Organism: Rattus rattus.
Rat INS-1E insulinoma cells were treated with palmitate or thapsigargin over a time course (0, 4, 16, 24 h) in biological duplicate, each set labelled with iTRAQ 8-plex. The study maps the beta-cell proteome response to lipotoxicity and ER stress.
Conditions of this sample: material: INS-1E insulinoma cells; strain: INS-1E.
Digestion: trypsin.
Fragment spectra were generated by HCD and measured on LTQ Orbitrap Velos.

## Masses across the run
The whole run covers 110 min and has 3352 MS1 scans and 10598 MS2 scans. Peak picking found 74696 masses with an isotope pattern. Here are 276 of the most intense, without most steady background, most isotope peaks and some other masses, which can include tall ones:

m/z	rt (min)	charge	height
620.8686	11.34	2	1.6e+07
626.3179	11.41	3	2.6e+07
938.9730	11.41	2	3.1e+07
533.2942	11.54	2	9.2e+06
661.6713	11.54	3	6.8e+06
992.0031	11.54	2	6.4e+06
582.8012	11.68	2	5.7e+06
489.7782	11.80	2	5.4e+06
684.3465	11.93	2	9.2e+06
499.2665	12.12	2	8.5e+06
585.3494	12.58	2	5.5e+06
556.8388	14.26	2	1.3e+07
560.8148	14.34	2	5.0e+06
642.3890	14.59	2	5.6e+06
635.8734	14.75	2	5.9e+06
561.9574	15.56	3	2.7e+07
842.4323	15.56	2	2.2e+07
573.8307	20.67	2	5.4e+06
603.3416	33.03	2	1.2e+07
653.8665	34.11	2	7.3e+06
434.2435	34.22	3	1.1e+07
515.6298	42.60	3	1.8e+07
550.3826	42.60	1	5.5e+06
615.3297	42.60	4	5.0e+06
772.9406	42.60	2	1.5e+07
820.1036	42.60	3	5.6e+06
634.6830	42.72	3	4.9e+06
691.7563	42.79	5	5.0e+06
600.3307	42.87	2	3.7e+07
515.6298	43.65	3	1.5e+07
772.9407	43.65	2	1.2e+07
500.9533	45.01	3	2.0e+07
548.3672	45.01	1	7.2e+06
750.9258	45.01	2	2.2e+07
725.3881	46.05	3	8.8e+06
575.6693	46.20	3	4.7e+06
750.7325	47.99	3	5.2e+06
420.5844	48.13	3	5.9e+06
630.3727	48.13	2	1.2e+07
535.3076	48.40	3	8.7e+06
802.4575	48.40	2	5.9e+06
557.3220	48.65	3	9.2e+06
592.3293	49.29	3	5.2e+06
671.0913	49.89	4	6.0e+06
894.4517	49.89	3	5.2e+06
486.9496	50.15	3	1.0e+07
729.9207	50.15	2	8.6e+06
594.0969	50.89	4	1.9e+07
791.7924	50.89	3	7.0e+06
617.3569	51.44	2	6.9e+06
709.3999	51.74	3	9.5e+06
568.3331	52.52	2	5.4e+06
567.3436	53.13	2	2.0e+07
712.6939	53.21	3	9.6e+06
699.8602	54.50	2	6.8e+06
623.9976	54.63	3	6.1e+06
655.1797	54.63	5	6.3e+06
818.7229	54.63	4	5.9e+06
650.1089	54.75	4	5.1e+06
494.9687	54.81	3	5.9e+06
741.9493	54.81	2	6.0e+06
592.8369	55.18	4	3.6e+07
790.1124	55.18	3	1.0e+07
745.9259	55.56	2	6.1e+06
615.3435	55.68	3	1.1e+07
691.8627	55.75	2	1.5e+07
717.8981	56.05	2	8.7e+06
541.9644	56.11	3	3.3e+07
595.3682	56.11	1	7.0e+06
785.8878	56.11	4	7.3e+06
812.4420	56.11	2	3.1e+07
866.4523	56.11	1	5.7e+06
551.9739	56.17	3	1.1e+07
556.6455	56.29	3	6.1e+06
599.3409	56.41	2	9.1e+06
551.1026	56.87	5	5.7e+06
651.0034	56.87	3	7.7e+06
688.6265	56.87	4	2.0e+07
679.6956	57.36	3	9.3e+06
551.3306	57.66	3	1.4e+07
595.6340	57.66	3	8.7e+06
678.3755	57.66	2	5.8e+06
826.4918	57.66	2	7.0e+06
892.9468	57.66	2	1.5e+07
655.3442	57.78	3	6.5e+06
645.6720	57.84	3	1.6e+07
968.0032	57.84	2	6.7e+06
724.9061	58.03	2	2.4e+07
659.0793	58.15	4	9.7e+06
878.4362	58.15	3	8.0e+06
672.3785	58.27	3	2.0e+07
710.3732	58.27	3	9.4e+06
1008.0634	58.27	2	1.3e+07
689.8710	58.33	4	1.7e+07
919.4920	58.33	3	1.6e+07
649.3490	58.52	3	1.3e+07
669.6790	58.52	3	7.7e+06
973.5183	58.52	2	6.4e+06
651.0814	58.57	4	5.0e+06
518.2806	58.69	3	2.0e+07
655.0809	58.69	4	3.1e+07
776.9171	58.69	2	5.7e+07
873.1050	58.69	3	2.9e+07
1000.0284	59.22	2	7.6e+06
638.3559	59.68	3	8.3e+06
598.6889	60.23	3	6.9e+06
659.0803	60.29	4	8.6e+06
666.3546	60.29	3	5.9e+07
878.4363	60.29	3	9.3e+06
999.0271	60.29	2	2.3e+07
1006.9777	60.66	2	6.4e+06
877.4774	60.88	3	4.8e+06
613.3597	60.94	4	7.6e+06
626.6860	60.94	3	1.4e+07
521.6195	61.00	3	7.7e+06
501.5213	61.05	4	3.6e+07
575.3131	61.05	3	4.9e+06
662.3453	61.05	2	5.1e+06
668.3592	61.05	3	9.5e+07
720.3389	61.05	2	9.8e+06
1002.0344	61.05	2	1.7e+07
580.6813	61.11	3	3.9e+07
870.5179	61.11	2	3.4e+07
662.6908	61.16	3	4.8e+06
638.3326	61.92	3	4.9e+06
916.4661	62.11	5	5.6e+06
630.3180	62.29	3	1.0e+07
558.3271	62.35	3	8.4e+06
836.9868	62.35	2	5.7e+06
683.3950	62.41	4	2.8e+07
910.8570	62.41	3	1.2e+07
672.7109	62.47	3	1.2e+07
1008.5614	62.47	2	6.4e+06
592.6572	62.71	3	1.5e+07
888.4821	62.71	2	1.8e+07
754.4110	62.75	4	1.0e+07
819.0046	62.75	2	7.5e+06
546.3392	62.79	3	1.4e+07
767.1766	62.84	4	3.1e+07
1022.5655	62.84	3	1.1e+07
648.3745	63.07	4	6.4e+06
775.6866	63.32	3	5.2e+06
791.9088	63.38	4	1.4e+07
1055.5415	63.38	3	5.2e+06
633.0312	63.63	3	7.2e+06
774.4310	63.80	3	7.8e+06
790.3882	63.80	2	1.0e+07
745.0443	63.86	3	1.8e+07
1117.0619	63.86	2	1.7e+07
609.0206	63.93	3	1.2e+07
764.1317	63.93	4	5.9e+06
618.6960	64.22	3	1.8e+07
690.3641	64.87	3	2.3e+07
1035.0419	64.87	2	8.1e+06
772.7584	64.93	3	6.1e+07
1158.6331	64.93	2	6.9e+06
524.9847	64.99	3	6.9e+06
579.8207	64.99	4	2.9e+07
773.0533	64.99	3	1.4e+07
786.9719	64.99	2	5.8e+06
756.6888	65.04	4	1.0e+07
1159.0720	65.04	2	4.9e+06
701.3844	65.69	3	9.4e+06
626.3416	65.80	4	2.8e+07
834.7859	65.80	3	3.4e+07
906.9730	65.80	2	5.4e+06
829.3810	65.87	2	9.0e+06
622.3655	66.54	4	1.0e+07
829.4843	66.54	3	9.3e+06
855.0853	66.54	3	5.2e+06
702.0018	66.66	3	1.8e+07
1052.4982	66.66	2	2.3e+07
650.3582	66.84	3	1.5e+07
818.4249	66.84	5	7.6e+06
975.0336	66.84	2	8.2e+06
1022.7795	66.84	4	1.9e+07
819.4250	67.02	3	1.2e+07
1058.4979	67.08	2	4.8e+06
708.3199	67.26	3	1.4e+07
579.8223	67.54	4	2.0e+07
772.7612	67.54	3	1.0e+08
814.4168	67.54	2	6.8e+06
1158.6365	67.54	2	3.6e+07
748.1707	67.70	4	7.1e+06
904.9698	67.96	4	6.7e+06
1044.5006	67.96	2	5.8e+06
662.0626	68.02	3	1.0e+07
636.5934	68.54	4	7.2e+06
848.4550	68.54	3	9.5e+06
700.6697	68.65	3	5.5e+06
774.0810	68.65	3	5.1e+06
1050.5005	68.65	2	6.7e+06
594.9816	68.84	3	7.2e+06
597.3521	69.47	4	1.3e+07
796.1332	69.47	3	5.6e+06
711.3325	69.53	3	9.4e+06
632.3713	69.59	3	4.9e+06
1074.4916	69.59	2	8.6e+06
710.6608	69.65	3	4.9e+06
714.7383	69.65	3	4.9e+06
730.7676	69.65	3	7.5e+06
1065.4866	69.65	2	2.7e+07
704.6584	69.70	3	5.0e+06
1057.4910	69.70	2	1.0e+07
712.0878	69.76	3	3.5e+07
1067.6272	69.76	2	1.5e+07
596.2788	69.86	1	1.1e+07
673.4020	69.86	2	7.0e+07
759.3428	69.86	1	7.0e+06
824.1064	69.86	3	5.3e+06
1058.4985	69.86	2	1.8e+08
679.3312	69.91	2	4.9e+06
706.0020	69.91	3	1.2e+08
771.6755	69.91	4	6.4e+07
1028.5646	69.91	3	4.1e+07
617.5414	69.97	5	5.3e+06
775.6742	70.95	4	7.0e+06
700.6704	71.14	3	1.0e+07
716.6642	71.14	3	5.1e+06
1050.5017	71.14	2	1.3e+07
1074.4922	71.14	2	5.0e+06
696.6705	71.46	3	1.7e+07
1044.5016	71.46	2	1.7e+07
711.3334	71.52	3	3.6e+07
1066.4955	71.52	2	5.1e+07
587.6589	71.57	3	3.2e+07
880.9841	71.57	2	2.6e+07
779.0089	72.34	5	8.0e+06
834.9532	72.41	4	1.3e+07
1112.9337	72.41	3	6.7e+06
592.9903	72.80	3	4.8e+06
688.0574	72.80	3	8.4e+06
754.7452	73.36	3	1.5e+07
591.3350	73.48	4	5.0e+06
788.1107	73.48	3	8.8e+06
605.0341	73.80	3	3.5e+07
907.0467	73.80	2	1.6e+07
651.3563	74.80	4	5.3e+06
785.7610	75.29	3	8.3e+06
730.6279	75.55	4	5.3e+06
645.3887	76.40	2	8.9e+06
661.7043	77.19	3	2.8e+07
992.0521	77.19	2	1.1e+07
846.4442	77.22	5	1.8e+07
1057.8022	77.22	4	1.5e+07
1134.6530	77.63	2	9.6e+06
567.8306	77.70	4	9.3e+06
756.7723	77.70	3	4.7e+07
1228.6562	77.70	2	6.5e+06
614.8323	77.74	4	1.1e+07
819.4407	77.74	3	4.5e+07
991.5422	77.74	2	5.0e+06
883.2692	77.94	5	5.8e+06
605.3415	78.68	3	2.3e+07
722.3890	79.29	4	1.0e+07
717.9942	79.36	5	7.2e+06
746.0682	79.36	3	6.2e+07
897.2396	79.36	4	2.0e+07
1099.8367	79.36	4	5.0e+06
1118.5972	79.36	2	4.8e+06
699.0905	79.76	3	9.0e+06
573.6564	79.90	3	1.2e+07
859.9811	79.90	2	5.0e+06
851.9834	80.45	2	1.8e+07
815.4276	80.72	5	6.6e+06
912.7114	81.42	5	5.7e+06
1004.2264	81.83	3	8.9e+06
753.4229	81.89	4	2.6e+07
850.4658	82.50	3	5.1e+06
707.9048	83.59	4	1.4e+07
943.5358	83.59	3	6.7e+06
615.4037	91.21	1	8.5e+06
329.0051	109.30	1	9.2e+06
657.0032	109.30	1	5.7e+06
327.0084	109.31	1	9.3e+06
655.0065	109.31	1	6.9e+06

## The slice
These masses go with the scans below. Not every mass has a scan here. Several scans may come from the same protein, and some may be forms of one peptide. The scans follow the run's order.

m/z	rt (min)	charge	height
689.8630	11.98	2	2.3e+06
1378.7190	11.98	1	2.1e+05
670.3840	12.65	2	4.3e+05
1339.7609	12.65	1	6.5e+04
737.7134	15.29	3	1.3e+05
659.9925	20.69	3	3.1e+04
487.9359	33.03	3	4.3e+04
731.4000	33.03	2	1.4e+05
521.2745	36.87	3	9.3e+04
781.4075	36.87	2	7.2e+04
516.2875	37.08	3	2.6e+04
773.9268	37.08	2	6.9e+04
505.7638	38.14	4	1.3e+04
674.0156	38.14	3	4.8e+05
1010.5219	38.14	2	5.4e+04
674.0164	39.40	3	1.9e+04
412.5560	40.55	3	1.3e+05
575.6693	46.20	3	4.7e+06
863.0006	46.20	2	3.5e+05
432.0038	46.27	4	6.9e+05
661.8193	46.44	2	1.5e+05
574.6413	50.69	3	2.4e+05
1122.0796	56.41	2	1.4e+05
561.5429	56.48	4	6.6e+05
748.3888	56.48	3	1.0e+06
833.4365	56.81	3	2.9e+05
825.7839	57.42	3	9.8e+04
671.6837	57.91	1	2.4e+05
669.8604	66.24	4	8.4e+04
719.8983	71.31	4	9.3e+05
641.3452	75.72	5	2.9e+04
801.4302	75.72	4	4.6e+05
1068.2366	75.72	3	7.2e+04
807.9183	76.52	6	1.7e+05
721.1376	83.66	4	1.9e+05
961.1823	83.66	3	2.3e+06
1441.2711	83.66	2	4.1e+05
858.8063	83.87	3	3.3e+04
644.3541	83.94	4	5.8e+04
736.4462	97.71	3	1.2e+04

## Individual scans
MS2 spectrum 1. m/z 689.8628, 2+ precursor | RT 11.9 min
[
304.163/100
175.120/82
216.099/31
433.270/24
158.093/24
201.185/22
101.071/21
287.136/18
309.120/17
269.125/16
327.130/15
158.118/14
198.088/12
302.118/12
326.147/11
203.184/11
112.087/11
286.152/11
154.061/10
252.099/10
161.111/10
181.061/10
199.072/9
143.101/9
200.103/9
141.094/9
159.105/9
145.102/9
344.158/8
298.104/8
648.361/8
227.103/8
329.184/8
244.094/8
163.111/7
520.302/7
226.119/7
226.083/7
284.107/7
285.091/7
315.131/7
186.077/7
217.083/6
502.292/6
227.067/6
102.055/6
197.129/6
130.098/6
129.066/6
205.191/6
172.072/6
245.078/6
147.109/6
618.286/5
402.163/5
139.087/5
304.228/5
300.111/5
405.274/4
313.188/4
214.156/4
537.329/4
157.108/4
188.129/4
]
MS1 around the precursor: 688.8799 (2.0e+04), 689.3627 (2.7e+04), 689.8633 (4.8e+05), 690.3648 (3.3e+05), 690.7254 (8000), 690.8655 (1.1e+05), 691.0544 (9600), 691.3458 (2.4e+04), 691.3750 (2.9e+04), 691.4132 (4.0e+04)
Peak labels: y_1 (175.120); y_2 (304.163); y_5 (618.286); b_1 (433.270); b_2 (520.302); b_3 (648.361); y_1-H2O (157.108); y_1-NH3 (158.093); y_2-H2O (286.152); y_2-NH3 (287.136); y_3-NH3 (402.163); b_2-H2O (502.292); a_1 (405.274); int(QLA) (313.188); int(AQD) (315.131); int(SQL) (329.184); Imm-Q (101.071); Imm-E (102.055); Imm-R-NH3 (112.087)
Interpretation: [+304.2054]-QSQLAQDER - 0.99

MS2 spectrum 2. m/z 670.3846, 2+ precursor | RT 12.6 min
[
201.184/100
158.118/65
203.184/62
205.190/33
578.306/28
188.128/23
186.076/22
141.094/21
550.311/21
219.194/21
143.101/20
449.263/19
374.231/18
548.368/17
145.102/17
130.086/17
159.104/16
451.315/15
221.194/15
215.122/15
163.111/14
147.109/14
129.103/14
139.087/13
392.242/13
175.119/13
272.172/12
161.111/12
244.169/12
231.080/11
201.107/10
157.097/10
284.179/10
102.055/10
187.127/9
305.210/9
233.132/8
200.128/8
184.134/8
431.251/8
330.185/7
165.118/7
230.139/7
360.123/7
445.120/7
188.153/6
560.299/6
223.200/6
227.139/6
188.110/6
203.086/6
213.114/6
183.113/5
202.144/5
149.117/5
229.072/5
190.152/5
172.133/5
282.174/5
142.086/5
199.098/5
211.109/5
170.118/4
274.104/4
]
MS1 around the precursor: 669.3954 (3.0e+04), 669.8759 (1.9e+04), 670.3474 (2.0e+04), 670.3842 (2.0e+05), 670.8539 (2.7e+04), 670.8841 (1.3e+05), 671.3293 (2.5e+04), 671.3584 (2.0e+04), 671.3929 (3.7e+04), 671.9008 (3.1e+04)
Peak labels: y_1 (451.315); y_2 (548.368); b_1 (392.242); b_2 (449.263); b_3 (578.306); b_2-H2O (431.251); b_3-H2O (560.299); a_3 (550.311); Imm-E (102.055); cleaved tag (305.210)
Interpretation: [+304.2054]-SGEVDPK[+304.2054] - 0.90

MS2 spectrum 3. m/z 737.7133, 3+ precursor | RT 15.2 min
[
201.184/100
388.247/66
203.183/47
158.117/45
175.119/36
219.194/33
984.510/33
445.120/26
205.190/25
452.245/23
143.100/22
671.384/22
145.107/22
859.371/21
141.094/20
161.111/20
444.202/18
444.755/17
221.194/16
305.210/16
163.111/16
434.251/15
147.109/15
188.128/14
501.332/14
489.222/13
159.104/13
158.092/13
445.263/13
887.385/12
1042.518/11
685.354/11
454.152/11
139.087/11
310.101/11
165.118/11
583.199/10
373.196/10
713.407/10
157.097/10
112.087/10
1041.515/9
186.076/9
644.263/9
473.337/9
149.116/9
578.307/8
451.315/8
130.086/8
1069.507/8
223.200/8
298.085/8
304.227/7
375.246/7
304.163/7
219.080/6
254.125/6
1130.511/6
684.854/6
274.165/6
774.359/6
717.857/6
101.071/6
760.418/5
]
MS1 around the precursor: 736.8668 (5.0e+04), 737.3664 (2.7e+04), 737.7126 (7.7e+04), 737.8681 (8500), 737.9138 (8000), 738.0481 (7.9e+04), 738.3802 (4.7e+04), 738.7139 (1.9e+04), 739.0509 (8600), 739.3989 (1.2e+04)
Peak labels: none
Interpretation: no confident match

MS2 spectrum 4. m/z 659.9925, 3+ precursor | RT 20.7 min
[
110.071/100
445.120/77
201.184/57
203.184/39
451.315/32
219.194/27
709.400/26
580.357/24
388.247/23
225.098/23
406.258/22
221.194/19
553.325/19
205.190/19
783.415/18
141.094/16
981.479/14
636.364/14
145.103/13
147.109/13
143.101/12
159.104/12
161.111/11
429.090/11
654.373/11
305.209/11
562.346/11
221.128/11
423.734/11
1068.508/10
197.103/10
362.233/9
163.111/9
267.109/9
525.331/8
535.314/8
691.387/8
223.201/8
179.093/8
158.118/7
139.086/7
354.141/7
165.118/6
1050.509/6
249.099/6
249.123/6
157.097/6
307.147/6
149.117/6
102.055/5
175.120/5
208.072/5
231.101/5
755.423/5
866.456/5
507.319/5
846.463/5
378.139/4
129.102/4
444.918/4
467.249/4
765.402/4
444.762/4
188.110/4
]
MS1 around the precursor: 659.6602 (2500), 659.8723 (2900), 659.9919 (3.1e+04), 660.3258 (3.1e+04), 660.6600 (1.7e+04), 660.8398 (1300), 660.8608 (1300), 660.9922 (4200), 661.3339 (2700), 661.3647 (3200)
Peak labels: y_1 (451.315); y_2 (580.357); y_3 (709.400); y_4 (846.463); y_4 2+ (423.734); y_5 2+ (467.249); b_1 (406.258); b_2 (553.325); b_3 (654.373); b_4 (783.415); y_2-H2O (562.346); y_3-H2O (691.387); b_2-H2O (535.314); b_3-H2O (636.364); b_4-H2O (765.402); b_5-CH4SO (866.456); b_6-CH4SO (981.479); b_7-CH4SO (1068.508); a_2 (525.331); a_4 (755.423); int(SHE) (354.141); Imm-E (102.055); Imm-H (110.071); cleaved tag (305.209)
Interpretation: [+304.2054]-TFTEM[+15.9949]DSHEEK[+304.2054] - 0.99

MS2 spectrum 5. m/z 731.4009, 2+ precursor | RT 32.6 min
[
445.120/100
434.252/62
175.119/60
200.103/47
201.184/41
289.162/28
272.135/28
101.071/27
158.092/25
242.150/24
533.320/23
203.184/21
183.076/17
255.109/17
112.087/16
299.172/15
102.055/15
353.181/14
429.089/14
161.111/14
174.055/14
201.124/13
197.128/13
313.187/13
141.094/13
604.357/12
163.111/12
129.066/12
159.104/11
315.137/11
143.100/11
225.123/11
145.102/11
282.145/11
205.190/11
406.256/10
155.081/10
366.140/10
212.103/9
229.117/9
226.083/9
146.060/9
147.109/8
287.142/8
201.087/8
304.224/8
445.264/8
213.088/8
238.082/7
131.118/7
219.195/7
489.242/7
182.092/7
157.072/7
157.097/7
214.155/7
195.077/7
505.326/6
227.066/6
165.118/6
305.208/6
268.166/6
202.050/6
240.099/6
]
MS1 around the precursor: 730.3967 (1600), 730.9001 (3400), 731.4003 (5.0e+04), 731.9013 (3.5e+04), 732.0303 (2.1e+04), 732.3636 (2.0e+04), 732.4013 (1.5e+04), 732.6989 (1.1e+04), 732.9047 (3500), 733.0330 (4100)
Peak labels: y_1 (175.119); y_2 (289.162); y_4 (489.242); b_1 (434.252); b_2 (533.320); b_3 (604.357); y_1-NH3 (158.092); y_2-NH3 (272.135); a_1 (406.256); a_2 (505.326); int(VAQ) (299.172); int(AQL) (313.187); Imm-Q (101.071); Imm-E (102.055); Imm-R-NH3 (112.087); cleaved tag (305.208)
Interpretation: [+304.2054]-EVAQLQAENR - 0.99

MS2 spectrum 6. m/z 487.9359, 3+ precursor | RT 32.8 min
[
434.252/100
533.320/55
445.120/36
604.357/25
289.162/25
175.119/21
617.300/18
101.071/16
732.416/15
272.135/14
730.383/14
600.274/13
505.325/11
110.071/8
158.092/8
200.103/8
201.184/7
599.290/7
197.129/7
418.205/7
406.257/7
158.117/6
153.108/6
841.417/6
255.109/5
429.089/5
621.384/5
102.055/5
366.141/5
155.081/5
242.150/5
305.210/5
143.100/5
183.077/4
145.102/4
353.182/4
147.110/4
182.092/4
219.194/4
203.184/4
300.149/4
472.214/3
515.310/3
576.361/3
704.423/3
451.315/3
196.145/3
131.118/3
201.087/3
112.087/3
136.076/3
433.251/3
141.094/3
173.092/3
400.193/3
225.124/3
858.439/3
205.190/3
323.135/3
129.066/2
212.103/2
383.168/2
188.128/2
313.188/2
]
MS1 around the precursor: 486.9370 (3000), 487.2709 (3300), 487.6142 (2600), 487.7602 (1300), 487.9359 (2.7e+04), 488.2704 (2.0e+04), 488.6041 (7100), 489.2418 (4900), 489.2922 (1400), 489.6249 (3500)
Same neutral mass as scan 5, in a different charge state and at about the same time. Shared peaks include that scan's b_1, b_2, b_3, y_1 and y_2.
Peak labels: y_1 (175.119); y_2 (289.162); y_3 (418.205); y_5 (617.300); y_6 (730.383); y_7 (858.439); b_1 (434.252); b_2 (533.320); b_3 (604.357); b_4 (732.416); y_1-NH3 (158.092); y_2-NH3 (272.135); y_3-H2O (400.193); y_3-NH3 2+ (201.087); y_4-NH3 (472.214); y_5-H2O (599.290); y_5-NH3 (600.274); y_5-H2O 2+ (300.149); y_7-NH3 (841.417); b_2-H2O (515.310); a_1 (406.257); a_2 (505.325); a_3 (576.361); a_4 (704.423); int(AQ) (200.103); int(QL) (242.150); int(AQL) (313.188); Imm-Q (101.071); Imm-E (102.055); Imm-R-NH3 (112.087); cleaved tag (305.210)
Interpretation: [+304.2054]-EVAQLQAENR - 0.99

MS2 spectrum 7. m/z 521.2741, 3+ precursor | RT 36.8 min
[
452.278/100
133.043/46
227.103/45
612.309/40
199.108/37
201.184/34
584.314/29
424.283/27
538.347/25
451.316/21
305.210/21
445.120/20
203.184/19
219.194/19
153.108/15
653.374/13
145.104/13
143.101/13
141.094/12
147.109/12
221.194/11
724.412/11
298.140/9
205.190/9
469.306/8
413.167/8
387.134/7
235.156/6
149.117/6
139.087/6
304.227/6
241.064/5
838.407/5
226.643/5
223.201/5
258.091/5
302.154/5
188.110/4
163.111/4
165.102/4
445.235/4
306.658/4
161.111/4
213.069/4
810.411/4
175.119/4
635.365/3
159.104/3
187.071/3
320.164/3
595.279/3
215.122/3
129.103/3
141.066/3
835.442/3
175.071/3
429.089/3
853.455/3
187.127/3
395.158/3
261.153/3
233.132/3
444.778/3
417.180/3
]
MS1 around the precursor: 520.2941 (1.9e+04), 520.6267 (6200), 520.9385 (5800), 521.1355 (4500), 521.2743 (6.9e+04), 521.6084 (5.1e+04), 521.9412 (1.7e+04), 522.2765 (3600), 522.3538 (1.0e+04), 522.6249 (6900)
Peak labels: y_1 (451.316); y_2 (538.347); y_3 (653.374); y_4 (724.412); y_5 (853.455); b_1 (452.278); b_2 (612.309); b_4 (838.407); y_3-H2O (635.365); y_5-H2O (835.442); a_1 (424.283); a_2 (584.314); a_4 (810.411); int(PEA) (298.140); int(C[+57.0215]PE) (387.134); int(PEAD) (413.167); Imm-C(cam) (133.043); cleaved tag (305.210)
Interpretation: [+304.2054]-FC[+57.0215]PEADSK[+304.2054] - 0.99

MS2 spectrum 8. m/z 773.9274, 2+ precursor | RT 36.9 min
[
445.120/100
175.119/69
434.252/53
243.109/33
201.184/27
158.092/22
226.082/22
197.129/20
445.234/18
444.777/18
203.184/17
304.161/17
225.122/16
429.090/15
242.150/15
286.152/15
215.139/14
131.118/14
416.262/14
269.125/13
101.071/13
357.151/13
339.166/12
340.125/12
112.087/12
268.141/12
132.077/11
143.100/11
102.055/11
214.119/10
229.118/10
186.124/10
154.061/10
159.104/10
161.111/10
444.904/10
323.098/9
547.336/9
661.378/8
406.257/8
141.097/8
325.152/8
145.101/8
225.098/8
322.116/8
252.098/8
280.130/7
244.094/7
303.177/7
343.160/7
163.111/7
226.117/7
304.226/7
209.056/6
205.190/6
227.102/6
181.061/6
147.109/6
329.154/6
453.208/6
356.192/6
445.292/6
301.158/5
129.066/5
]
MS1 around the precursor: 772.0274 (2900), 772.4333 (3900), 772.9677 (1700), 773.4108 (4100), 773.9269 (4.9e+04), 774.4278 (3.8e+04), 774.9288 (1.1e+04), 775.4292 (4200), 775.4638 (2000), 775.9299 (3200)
Peak labels: y_1 (175.119); y_2 (303.177); y_3 (416.262); b_1 (434.252); b_2 (547.336); b_3 (661.378); y_1-NH3 (158.092); y_2-NH3 (286.152); a_1 (406.257); int(NVE-H2O) (325.152); int(NVE) (343.160); int(INQ) (356.192); int(NQN) (357.151); Imm-Q (101.071); Imm-E (102.055); Imm-R-NH3 (112.087)
Interpretation: [+304.2054]-EINQNVEIQR - 0.99

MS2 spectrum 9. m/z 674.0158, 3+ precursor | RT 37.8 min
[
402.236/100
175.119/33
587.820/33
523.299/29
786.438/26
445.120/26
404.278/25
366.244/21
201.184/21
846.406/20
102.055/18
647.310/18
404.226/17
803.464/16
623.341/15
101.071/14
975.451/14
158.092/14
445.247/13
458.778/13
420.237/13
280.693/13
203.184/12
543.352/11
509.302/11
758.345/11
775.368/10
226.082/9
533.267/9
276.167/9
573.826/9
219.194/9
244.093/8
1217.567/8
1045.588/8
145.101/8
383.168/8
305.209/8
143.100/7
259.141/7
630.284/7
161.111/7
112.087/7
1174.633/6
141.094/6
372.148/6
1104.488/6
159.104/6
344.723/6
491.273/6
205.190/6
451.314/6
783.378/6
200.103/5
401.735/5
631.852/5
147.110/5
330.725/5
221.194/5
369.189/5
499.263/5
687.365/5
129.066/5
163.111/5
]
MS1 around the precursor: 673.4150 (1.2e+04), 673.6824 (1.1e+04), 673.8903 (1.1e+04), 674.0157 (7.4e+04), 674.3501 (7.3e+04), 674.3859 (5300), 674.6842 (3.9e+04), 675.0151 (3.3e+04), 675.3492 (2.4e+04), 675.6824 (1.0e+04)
Peak labels: y_1 (175.119); y_2 (276.167); y_3 (404.226); y_4 (533.267); y_5 (647.310); y_6 (775.368); y_7 (846.406); y_8 (975.451); y_9 (1104.488); y_10 (1217.567); b_1 (404.278); b_2 2+ (280.693); b_3 2+ (344.723); b_4 (803.464); b_4 2+ (402.236); b_5 2+ (458.778); b_6 (1045.588); b_6 2+ (523.299); b_7 (1174.633); b_7 2+ (587.820); b_8 2+ (623.341); b_9 2+ (687.365); y_1-NH3 (158.092); y_2-NH3 (259.141); y_5-NH3 (630.284); y_6-NH3 (758.345); b_2-NH3 (543.352); b_4-NH3 (786.438); int(AQ) (200.103); int(QD) (244.093); int(QNE) (372.148); Imm-Q (101.071); Imm-E (102.055); Imm-R-NH3 (112.087); cleaved tag (305.209)
Interpretation: [+304.2054]-VRQDLEEAQNEQTR - 0.99

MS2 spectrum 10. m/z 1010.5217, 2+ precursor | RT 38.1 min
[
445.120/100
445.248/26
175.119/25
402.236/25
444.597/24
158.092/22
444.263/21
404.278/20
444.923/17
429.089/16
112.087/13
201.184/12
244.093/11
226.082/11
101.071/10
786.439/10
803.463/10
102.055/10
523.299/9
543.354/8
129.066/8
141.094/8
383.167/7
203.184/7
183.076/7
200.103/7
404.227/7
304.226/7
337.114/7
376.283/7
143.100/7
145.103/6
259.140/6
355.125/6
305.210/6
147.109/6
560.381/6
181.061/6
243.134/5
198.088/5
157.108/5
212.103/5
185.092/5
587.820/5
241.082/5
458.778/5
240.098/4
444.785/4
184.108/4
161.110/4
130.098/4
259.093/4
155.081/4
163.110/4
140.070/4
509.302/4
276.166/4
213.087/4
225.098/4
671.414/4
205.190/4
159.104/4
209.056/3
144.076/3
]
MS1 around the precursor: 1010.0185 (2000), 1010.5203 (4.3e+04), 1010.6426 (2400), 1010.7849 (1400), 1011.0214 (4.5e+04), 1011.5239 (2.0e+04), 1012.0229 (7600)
Same neutral mass as scan 9, at another charge and at about the same time. The peaks in common include scan 9's b_1, b_4, b_7 2+, y_1, y_2 and y_3.
Peak labels: y_1 (175.119); y_2 (276.166); y_3 (404.227); b_1 (404.278); b_2 (560.381); b_4 (803.463); b_7 2+ (587.820); y_1-H2O (157.108); y_1-NH3 (158.092); y_2-NH3 (259.140); b_2-NH3 (543.354); b_3-NH3 (671.414); b_4-NH3 (786.439); a_1 (376.283); Imm-Q (101.071); Imm-E (102.055); Imm-R-NH3 (112.087); cleaved tag (305.210)
Interpretation: [+304.2054]-VRQDLEEAQNEQTR - 0.99

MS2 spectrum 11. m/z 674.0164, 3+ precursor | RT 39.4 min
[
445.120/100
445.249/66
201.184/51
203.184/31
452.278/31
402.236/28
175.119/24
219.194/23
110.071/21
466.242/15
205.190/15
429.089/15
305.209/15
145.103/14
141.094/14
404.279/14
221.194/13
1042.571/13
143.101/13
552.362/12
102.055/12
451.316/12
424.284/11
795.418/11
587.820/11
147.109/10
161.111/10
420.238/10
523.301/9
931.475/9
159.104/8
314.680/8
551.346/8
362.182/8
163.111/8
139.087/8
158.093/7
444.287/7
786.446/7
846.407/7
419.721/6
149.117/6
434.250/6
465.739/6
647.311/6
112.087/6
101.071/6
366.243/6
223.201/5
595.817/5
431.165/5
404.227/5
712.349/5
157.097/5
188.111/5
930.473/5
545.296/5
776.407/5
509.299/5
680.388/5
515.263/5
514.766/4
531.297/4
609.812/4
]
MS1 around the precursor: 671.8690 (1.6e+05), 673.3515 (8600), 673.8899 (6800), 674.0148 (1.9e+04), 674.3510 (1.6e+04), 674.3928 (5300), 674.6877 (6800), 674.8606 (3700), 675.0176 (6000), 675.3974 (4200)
The same neutral mass as scan 10, at another charge. Shared peaks include scan 10's b_1, b_7 2+, y_1 and y_3.
Peak labels: y_1 (175.119); y_3 (404.227); y_5 (647.311); y_7 (846.407); b_1 (404.279); b_4 2+ (402.236); b_6 2+ (523.301); b_7 2+ (587.820); y_1-NH3 (158.093); y_4-H2O (515.263); b_4-NH3 (786.446); Imm-Q (101.071); Imm-E (102.055); Imm-R-NH3 (112.087); cleaved tag (305.209)
Interpretation: [+304.2054]-VRQDLEEAQNEQTR - 0.90

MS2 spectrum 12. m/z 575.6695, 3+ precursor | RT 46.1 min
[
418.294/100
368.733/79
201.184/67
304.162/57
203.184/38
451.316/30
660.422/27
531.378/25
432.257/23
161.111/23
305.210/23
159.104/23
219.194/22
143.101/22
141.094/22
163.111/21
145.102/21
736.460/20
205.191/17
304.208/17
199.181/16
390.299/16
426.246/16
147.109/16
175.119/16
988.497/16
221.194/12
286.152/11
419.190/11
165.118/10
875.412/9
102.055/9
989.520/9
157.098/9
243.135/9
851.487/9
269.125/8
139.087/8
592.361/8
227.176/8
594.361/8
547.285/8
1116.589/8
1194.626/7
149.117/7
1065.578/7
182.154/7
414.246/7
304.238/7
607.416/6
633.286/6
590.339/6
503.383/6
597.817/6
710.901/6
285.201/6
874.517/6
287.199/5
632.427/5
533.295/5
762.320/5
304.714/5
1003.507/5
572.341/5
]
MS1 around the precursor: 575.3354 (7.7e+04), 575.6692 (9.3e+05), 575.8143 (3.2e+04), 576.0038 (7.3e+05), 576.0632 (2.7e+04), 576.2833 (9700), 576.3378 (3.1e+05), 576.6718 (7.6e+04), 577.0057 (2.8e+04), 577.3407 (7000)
Peak labels: y_1 (451.316); y_2 (607.416); y_2 2+ (304.208); y_3 (736.460); y_3 2+ (368.733); y_4 (851.487); y_4 2+ (426.246); y_6 (1065.578); y_6 2+ (533.295); y_7 (1194.626); y_7 2+ (597.817); b_1 (418.294); b_2 (531.378); b_3 (660.422); b_5 (874.517); a_1 (390.299); a_2 (503.383); a_3 (632.427); Imm-E (102.055); cleaved tag (305.210); y_2 2+ isotope (304.714)
Interpretation: [+304.2054]-LIEVDDERK[+304.2054] - 0.99

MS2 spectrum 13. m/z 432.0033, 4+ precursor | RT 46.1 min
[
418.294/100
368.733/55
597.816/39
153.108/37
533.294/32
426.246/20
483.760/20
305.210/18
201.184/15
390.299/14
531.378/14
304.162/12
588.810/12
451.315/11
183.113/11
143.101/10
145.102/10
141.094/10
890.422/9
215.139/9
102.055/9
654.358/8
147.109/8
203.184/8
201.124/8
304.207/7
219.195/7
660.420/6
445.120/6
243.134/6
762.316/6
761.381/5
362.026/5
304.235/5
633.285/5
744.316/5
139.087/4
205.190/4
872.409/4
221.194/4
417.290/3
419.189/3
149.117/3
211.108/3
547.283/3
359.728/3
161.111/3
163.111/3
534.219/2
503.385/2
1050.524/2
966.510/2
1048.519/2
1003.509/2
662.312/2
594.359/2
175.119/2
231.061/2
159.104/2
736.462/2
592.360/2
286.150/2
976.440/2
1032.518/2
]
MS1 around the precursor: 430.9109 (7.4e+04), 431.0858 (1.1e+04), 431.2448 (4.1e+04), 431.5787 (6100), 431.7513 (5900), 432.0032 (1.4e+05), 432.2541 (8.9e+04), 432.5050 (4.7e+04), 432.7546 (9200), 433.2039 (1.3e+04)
The same neutral mass as scan 12, in a different charge state and at about the same time. Shared peaks include that scan's b_2, b_3, y_1, y_3, y_3 2+, y_4 2+, y_6 2+ and y_7 2+.
Peak labels: y_1 (451.315); y_3 (736.462); y_3 2+ (368.733); y_4 2+ (426.246); y_5 (966.510); y_5 2+ (483.760); y_6 2+ (533.294); y_7 2+ (597.816); y_8 2+ (654.358); b_1 (418.294); b_2 (531.378); b_3 (660.420); y_3-H2O 2+ (359.728); y_7-H2O 2+ (588.810); a_1 (390.299); a_2 (503.385); int(IE-CO) (215.139); int(DD) (231.061); int(IE) (243.134); int(ER) (286.150); Imm-E (102.055); cleaved tag (305.210)
Interpretation: [+304.2054]-LIEVDDERK[+304.2054] - 0.99

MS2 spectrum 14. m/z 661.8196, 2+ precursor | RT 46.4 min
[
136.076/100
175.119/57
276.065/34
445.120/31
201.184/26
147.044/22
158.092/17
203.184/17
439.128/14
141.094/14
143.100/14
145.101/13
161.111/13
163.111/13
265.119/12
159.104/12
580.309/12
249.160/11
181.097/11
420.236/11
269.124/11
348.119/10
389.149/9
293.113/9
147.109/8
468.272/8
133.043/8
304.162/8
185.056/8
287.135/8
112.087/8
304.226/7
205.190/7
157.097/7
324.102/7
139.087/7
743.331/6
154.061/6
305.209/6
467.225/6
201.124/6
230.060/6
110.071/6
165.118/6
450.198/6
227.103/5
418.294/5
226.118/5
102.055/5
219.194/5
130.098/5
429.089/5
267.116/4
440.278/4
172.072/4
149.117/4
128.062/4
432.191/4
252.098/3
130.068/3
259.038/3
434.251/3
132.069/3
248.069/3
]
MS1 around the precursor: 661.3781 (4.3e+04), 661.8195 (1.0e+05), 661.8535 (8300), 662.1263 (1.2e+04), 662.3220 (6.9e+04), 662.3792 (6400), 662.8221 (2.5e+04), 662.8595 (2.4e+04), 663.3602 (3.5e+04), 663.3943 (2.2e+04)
Peak labels: y_1 (175.119); y_2 (304.162); y_3 (467.225); y_4 (580.309); b_1 (468.272); b_3 (743.331); y_1-NH3 (158.092); y_2-NH3 (287.135); y_3-NH3 (450.198); a_1 (440.278); int(C[+57.0215]DL) (389.149); Imm-E (102.055); Imm-R-NH3 (112.087); Imm-C(cam) (133.043); Imm-Y (136.076); cleaved tag (305.209)
Interpretation: [+304.2054]-YC[+57.0215]DLYER - 0.99

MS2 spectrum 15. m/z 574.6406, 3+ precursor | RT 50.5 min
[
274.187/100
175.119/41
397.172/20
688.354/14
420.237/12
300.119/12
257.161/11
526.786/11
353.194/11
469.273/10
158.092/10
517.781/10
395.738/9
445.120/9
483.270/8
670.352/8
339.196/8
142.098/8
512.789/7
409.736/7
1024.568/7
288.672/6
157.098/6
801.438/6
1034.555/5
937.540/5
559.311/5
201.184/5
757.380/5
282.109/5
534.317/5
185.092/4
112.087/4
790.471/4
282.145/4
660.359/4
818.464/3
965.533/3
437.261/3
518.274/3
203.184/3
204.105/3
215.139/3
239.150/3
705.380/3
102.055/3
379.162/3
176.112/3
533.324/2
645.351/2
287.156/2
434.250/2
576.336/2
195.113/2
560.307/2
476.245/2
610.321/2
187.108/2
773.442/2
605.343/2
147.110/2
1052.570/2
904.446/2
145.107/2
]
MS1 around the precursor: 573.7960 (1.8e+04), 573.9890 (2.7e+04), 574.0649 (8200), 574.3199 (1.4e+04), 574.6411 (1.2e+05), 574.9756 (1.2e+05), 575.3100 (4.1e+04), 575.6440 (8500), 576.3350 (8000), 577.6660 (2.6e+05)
Peak labels: y_1 (175.119); y_2 (274.187); y_3 2+ (195.113); y_4 (476.245); y_5 2+ (287.156); y_6 (670.352); y_7 (757.380); y_8 (904.446); b_1 (420.237); b_2 (576.336); b_2 2+ (288.672); b_3 (705.380); b_3 2+ (353.194); b_4 (818.464); b_4 2+ (409.736); b_5 (965.533); b_5 2+ (483.270); b_6 (1052.570); b_6 2+ (526.786); y_1-NH3 (158.092); y_2-NH3 (257.161); b_2-NH3 (559.311); b_3-NH3 (688.354); b_4-NH3 (801.438); b_6-H2O (1034.555); b_6-H2O 2+ (517.781); b_6-NH3 2+ (518.274); a_4 (790.471); a_5 (937.540); a_6 (1024.568); int(SP-CO) (157.098); int(SP) (185.092); int(PSD-H2O) (282.109); int(SPP) (282.145); int(PSD) (300.119); int(PPSD) (397.172); Imm-E (102.055); Imm-R-NH3 (112.087); b_2-NH3 isotope (560.307)
Interpretation: [+304.2054]-DRELFSPPSDVR - 0.99

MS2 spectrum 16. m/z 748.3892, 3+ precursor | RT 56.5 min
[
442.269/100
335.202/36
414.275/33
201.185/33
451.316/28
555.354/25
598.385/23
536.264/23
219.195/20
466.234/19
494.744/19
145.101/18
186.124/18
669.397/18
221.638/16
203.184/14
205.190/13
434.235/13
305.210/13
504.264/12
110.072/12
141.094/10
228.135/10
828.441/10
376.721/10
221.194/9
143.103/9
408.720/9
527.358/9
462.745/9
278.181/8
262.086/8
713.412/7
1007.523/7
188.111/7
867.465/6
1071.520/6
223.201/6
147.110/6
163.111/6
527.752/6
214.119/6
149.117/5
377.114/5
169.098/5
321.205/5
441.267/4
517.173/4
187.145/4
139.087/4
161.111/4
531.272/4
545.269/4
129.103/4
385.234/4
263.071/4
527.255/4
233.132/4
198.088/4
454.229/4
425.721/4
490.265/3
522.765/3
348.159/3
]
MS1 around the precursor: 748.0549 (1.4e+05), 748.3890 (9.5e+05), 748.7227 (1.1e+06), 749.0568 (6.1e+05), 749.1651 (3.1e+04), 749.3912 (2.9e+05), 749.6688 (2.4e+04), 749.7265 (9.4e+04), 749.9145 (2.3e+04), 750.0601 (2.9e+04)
Peak labels: y_1 (451.316); y_2 (598.385); y_3 (713.412); y_4 (828.441); b_1 (442.269); b_1 2+ (221.638); b_2 (555.354); b_2 2+ (278.181); b_3 (669.397); b_3 2+ (335.202); b_4 2+ (408.720); b_5 2+ (466.234); b_6 2+ (494.744); b_7 2+ (545.269); b_5-CH4SO (867.465); b_7-H2O (1071.520); b_7-H2O 2+ (536.264); a_1 (414.275); a_2 (527.358); int(NV-CO) (186.124); int(NV) (214.119); int(IN) (228.135); int(NM[+15.9949]) (262.086); int(M[+15.9949]D) (263.071); int(NM[+15.9949]D) (377.114); Imm-H (110.072); cleaved tag (305.210)
Interpretation: [+304.2054]-HINM[+15.9949]DGTINVDDFK[+304.2054] - 0.99

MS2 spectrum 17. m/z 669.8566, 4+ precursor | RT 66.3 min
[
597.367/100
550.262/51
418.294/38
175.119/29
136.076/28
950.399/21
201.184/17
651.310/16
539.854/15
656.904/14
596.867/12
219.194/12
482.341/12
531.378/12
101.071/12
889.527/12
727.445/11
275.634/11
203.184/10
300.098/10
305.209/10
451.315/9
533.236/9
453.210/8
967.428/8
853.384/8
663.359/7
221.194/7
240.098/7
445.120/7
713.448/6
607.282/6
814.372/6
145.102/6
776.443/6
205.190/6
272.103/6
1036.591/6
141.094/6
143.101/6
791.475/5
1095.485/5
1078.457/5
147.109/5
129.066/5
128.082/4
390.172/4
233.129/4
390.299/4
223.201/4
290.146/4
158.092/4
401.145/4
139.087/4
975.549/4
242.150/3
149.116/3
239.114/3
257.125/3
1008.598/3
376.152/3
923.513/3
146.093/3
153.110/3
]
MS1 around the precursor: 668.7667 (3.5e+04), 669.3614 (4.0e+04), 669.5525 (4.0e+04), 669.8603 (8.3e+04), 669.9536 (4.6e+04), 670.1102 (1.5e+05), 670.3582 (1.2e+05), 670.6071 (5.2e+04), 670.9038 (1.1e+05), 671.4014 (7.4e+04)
Peak labels: none
Interpretation: no reliable match

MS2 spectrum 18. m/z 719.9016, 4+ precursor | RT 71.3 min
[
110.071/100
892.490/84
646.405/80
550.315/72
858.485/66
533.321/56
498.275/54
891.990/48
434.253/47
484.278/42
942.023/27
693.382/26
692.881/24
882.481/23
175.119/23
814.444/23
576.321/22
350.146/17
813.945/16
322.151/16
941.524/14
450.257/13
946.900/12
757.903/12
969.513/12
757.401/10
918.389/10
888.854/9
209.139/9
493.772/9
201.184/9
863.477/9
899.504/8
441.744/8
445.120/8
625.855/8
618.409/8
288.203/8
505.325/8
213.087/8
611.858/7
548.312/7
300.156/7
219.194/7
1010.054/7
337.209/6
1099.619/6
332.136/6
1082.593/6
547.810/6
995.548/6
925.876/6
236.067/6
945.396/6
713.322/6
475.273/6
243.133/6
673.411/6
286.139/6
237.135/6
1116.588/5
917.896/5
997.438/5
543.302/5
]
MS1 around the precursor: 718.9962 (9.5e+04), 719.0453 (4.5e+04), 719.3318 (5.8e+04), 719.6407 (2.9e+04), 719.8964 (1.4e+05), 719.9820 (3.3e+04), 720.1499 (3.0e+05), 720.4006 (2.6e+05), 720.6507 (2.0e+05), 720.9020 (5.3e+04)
Peak labels: y_1 (175.119); y_5 (673.411); y_5 2+ (337.209); y_7 (899.504); y_7 2+ (450.257); y_8 2+ (493.772); y_9 (1099.619); y_9 2+ (550.315); y_12 2+ (692.881); y_13 2+ (757.401); y_14 2+ (813.945); y_15 2+ (863.477); y_16 2+ (891.990); y_17 2+ (941.524); y_18 2+ (1010.054); b_1 (434.253); b_2 (533.321); b_3 (646.405); b_5 (858.485); b_6 (995.548); b_6 2+ (498.275); b_7 2+ (547.810); b_8 2+ (576.321); b_9 2+ (625.855); y_4-NH3 (543.302); y_7-NH3 (882.481); y_7-NH3 2+ (441.744); y_8-NH3 (969.513); y_9-NH3 (1082.593); a_2 (505.325); a_3 (618.409); int(HV-CO) (209.139); int(PD) (213.087); int(HV) (237.135); int(LE) (243.133); int(GID) (286.139); int(LEG) (300.156); int(PDH) (350.146); Imm-H (110.071); b_7 2+ isotope (548.312); y_12 2+ isotope (693.382); y_13 2+ isotope (757.903); y_14 2+ isotope (814.444); y_16 2+ isotope (892.490); y_17 2+ isotope (942.023)
Interpretation: [+304.2054]-EVLPDHVGVLEGIDLSPEITRQR - 0.99

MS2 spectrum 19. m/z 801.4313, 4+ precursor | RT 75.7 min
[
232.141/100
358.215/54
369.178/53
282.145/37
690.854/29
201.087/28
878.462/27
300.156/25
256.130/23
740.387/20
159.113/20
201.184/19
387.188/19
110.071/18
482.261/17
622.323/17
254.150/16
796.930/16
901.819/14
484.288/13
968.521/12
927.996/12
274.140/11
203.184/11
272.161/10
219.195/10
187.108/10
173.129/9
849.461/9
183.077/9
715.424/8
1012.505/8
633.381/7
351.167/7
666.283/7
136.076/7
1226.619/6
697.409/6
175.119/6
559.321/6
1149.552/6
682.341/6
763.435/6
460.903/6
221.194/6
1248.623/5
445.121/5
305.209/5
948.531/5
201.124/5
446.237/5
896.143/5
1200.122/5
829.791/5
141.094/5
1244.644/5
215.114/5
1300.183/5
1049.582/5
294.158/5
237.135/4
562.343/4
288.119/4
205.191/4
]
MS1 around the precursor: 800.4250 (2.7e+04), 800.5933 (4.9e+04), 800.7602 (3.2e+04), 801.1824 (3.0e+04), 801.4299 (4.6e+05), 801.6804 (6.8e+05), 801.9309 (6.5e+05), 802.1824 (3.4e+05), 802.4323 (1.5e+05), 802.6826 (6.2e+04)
Peak labels: y_1 (175.119); y_2 (232.141); y_4 (446.237); y_6 (715.424); y_6 2+ (358.215); y_11 2+ (622.323); y_12 2+ (690.854); y_12 3+ (460.903); y_13 2+ (740.387); y_14 2+ (796.930); y_15 2+ (878.462); y_16 2+ (927.996); y_19 3+ (829.791); y_21 3+ (901.819); y_23 3+ (968.521); b_2 (201.087); b_3 (300.156); b_4 (387.188); b_20 2+ (1244.644); y_2-NH3 (215.114); y_6-H2O (697.409); y_11-NH3 (1226.619); y_12-NH3 2+ (682.341); y_20-NH3 2+ (1300.183); b_2-H2O (183.077); b_3-H2O (282.145); b_4-H2O (369.178); b_5-H2O (482.261); b_17-H2O 2+ (1049.582); a_3 (272.161); int(SV-CO) (159.113); int(SL-CO) (173.129); int(SV) (187.108); int(SL) (201.124); int(VH) (237.135); int(SVS-H2O) (256.130); int(SVS) (274.140); int(SEA) (288.119); int(VHG) (294.158); int(DLRV) (484.288); int(EK[+304.2054]) (562.343); int(AEK[+304.2054]) (633.381); Imm-H (110.071); Imm-Y (136.076); cleaved tag (305.209)
Interpretation: [+42.0106]-ASVSLSEAEK[+304.2054]VYIVHGVQEDLRVDGR - 0.99

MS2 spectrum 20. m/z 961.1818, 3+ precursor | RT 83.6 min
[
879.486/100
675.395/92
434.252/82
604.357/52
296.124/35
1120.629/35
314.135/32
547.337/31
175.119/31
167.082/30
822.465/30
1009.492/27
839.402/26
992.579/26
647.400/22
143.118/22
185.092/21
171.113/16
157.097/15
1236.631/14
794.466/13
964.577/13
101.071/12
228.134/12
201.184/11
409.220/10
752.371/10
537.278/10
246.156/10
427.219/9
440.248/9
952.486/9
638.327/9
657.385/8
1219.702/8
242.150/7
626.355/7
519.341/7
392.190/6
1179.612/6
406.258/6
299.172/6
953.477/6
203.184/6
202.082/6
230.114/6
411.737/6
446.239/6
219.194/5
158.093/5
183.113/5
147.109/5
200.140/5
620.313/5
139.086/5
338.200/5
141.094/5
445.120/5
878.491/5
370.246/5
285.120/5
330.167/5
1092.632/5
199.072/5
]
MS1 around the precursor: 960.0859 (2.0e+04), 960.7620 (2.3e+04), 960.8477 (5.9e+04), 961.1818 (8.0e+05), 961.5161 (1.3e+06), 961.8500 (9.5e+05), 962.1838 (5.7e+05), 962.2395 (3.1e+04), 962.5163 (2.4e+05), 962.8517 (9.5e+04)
Peak labels: y_1 (175.119); y_2 (246.156); y_3 (409.220); y_4 (537.278); y_5 (638.327); y_6 (752.371); y_7 (839.402); y_8 (952.486); y_11 (1179.612); y_12 (1236.631); b_1 (434.252); b_2 (547.337); b_3 (604.357); b_4 (675.395); b_5 (822.465); b_6 (879.486); b_7 (992.579); b_8 (1120.629); b_9 (1219.702); y_1-NH3 (158.093); y_3-NH3 (392.190); y_5-H2O (620.313); b_4-H2O (657.385); a_1 (406.258); a_2 (519.341); a_4 (647.400); a_5 (794.466); a_7 (964.577); a_8 (1092.632); int(LG-CO) (143.118); int(PS-CO) (157.097); int(PS-H2O) (167.082); int(LG) (171.113); int(PS) (185.092); int(QV-CO) (200.140); int(SN) (202.082); int(QV) (228.134); int(TQ) (230.114); int(LQ) (242.150); int(PSE-H2O) (296.124); int(GLQ) (299.172); int(PSE) (314.135); int(SEL) (330.167); int(PSEL) (427.219); int(FGLQ) (446.239); Imm-Q (101.071); y_8 isotope (953.477)
Interpretation: [+304.2054]-ELGAFGLQVPSELGGLGLSNTQYAR - 0.99

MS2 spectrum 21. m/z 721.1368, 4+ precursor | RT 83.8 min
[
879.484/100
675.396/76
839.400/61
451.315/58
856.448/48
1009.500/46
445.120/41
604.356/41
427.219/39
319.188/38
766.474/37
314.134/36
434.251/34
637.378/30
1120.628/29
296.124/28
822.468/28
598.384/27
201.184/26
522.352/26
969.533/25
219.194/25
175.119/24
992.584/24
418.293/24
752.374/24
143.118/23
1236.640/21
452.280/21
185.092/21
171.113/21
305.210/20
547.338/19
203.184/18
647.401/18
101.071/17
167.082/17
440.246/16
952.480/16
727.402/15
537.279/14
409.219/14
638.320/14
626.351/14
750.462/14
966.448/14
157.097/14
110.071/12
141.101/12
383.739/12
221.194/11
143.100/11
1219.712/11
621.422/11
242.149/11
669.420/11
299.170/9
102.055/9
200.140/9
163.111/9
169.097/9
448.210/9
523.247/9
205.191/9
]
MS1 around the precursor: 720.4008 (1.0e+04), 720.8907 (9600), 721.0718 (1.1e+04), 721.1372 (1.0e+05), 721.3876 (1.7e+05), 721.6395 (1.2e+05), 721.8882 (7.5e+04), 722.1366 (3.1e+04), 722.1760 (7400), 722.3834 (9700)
Same neutral mass as scan 20, at another charge and at about the same time. Recurring here: that scan's y_1, y_3, y_4, y_5, y_6, y_7, y_8 and y_12.
Peak labels: y_1 (175.119); y_3 (409.219); y_4 (537.279); y_5 (638.320); y_6 (752.374); y_7 (839.400); y_8 (952.480); y_9 (1009.500); y_12 (1236.640); b_1 (434.251); b_2 (547.338); b_3 (604.356); b_4 (675.396); b_5 (822.468); b_6 (879.484); b_7 (992.584); b_8 (1120.628); b_9 (1219.712); a_4 (647.401); int(LGA) (242.149); int(PSE-H2O) (296.124); int(GLQ) (299.170); int(PSE) (314.134); int(PSEL) (427.219); Imm-Q (101.071); Imm-E (102.055); cleaved tag (305.210)
Interpretation: [+304.2054]-ELGAFGLQVPSELGGLGLSNTQYAR - 0.99

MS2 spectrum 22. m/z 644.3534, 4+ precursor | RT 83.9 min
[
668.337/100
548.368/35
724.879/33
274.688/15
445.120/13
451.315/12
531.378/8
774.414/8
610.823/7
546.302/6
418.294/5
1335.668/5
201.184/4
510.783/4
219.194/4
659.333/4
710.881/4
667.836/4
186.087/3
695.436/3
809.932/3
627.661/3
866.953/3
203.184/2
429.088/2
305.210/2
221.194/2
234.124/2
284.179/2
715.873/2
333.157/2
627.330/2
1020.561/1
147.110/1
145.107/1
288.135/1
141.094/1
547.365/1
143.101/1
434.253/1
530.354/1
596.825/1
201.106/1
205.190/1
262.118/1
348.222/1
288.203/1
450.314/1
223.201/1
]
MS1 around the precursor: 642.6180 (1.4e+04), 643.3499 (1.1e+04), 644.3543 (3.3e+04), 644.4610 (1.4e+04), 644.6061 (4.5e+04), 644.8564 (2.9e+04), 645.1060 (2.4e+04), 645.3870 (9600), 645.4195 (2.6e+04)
Peak labels: y_1 (451.315); y_2 (548.368); y_2 2+ (274.688); y_3 (695.436); y_3 2+ (348.222); b_1 (434.253); b_6 (1020.561); b_6 2+ (510.783); b_7 2+ (546.302); b_8 2+ (610.823); b_9 (1335.668); b_9 2+ (668.337); b_10 2+ (724.879); b_11 2+ (774.414); b_12 2+ (809.932); b_13 2+ (866.953); y_2-H2O (530.354); b_9-H2O 2+ (659.333); b_10-H2O 2+ (715.873); int(AN) (186.087); int(NF-CO) (234.124); int(NF) (262.118); int(ANF) (333.157); cleaved tag (305.210)
Interpretation: [+304.2054]-ERITSEAEDLVANFFPK[+304.2054] - 0.99

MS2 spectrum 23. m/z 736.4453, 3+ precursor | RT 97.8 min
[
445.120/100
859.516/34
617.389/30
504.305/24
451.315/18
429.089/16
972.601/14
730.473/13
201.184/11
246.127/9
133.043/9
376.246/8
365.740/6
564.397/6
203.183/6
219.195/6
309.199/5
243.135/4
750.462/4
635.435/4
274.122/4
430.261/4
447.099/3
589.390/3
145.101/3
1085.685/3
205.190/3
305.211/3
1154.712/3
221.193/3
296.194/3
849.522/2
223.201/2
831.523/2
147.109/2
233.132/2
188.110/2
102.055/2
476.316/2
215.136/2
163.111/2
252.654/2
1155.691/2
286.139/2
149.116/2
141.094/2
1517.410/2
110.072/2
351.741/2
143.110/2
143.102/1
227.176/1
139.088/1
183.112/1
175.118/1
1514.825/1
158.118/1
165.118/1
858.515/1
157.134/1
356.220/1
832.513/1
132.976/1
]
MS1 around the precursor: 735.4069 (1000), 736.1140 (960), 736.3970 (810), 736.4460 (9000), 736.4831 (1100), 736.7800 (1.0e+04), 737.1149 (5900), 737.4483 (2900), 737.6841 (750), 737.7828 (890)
Peak labels: y_1 (451.315); y_2 (564.397); y_3 (635.435); y_4 (750.462); y_5 (849.522); b_1 (376.246); b_2 (504.305); b_3 (617.389); b_4 (730.473); b_5 (859.516); b_6 (972.601); b_7 (1085.685); y_5-H2O (831.523); y_5-NH3 (832.513); a_2 (476.316); a_3 (589.390); int(IE-CO) (215.136); int(II) (227.176); int(IE) (243.135); int(LC[+57.0215]-CO) (246.127); int(LC[+57.0215]) (274.122); int(VDA) (286.139); int(IIE) (356.220); Imm-E (102.055); Imm-C(cam) (133.043); cleaved tag (305.211)
Interpretation: [+304.2054]-AQIIELLC[+57.0215]IVDALK[+304.2054] - 0.99

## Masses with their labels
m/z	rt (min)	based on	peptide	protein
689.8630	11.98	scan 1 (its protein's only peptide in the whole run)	[+304.2054]-QSQLAQDER	Ube4b (rests on one peptide)
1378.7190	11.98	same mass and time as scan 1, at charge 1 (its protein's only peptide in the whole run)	[+304.2054]-QSQLAQDER	Ube4b (rests on one peptide)
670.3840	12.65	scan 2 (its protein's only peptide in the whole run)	[+304.2054]-SGEVDPK[+304.2054]	Btaf1 (rests on one peptide)
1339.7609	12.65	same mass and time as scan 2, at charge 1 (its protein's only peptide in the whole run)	[+304.2054]-SGEVDPK[+304.2054]	Btaf1 (rests on one peptide)
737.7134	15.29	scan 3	unassigned	-
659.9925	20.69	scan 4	[+304.2054]-TFTEM[+15.9949]DSHEEK[+304.2054]	Arcn1
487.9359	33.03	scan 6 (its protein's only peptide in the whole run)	[+304.2054]-EVAQLQAENR	Tars3 (rests on one peptide)
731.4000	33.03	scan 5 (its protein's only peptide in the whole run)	[+304.2054]-EVAQLQAENR	Tars3 (rests on one peptide)
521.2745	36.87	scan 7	[+304.2054]-FC[+57.0215]PEADSK[+304.2054]	Glg1
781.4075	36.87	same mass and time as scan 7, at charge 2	[+304.2054]-FC[+57.0215]PEADSK[+304.2054]	Glg1
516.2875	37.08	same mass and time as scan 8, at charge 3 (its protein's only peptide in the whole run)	[+304.2054]-EINQNVEIQR	Bicd2 (rests on one peptide)
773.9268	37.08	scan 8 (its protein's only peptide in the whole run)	[+304.2054]-EINQNVEIQR	Bicd2 (rests on one peptide)
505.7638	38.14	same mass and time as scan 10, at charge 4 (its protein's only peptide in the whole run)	[+304.2054]-VRQDLEEAQNEQTR	Kif3c (rests on one peptide)
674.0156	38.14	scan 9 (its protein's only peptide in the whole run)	[+304.2054]-VRQDLEEAQNEQTR	Kif3c (rests on one peptide)
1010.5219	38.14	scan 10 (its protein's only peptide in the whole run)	[+304.2054]-VRQDLEEAQNEQTR	Kif3c (rests on one peptide)
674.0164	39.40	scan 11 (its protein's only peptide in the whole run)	[+304.2054]-VRQDLEEAQNEQTR	Kif3c (rests on one peptide)
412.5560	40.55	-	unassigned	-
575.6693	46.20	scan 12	[+304.2054]-LIEVDDERK[+304.2054]	Rps6
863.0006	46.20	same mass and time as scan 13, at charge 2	[+304.2054]-LIEVDDERK[+304.2054]	Rps6
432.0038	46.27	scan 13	[+304.2054]-LIEVDDERK[+304.2054]	Rps6
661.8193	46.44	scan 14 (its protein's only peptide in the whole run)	[+304.2054]-YC[+57.0215]DLYER	Cul9 (rests on one peptide)
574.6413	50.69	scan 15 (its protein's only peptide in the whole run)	[+304.2054]-DRELFSPPSDVR	Trmt5 (rests on one peptide)
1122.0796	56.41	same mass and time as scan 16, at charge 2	[+304.2054]-HINM[+15.9949]DGTINVDDFK[+304.2054]	Snrnp200
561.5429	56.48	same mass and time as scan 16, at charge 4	[+304.2054]-HINM[+15.9949]DGTINVDDFK[+304.2054]	Snrnp200
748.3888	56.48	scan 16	[+304.2054]-HINM[+15.9949]DGTINVDDFK[+304.2054]	Snrnp200
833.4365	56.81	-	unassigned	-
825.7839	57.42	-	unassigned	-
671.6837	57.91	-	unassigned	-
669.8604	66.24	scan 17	unassigned	-
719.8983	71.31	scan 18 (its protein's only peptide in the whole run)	[+304.2054]-EVLPDHVGVLEGIDLSPEITRQR	Epm2aip1 (rests on one peptide)
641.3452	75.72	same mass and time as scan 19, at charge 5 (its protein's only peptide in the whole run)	[+42.0106]-ASVSLSEAEK[+304.2054]VYIVHGVQEDLRVDGR	Exosc7 (rests on one peptide)
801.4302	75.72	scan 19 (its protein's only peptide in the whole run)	[+42.0106]-ASVSLSEAEK[+304.2054]VYIVHGVQEDLRVDGR	Exosc7 (rests on one peptide)
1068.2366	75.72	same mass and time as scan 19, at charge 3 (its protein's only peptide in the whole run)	[+42.0106]-ASVSLSEAEK[+304.2054]VYIVHGVQEDLRVDGR	Exosc7 (rests on one peptide)
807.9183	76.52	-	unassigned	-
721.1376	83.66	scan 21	[+304.2054]-ELGAFGLQVPSELGGLGLSNTQYAR	Acadvl
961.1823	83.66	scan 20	[+304.2054]-ELGAFGLQVPSELGGLGLSNTQYAR	Acadvl
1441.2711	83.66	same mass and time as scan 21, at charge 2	[+304.2054]-ELGAFGLQVPSELGGLGLSNTQYAR	Acadvl
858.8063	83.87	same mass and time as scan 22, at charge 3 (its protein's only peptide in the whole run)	[+304.2054]-ERITSEAEDLVANFFPK[+304.2054]	Psme3 (rests on one peptide)
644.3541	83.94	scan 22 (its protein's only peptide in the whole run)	[+304.2054]-ERITSEAEDLVANFFPK[+304.2054]	Psme3 (rests on one peptide)
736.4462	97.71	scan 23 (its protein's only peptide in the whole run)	[+304.2054]-AQIIELLC[+57.0215]IVDALK[+304.2054]	Cd2ap (rests on one peptide)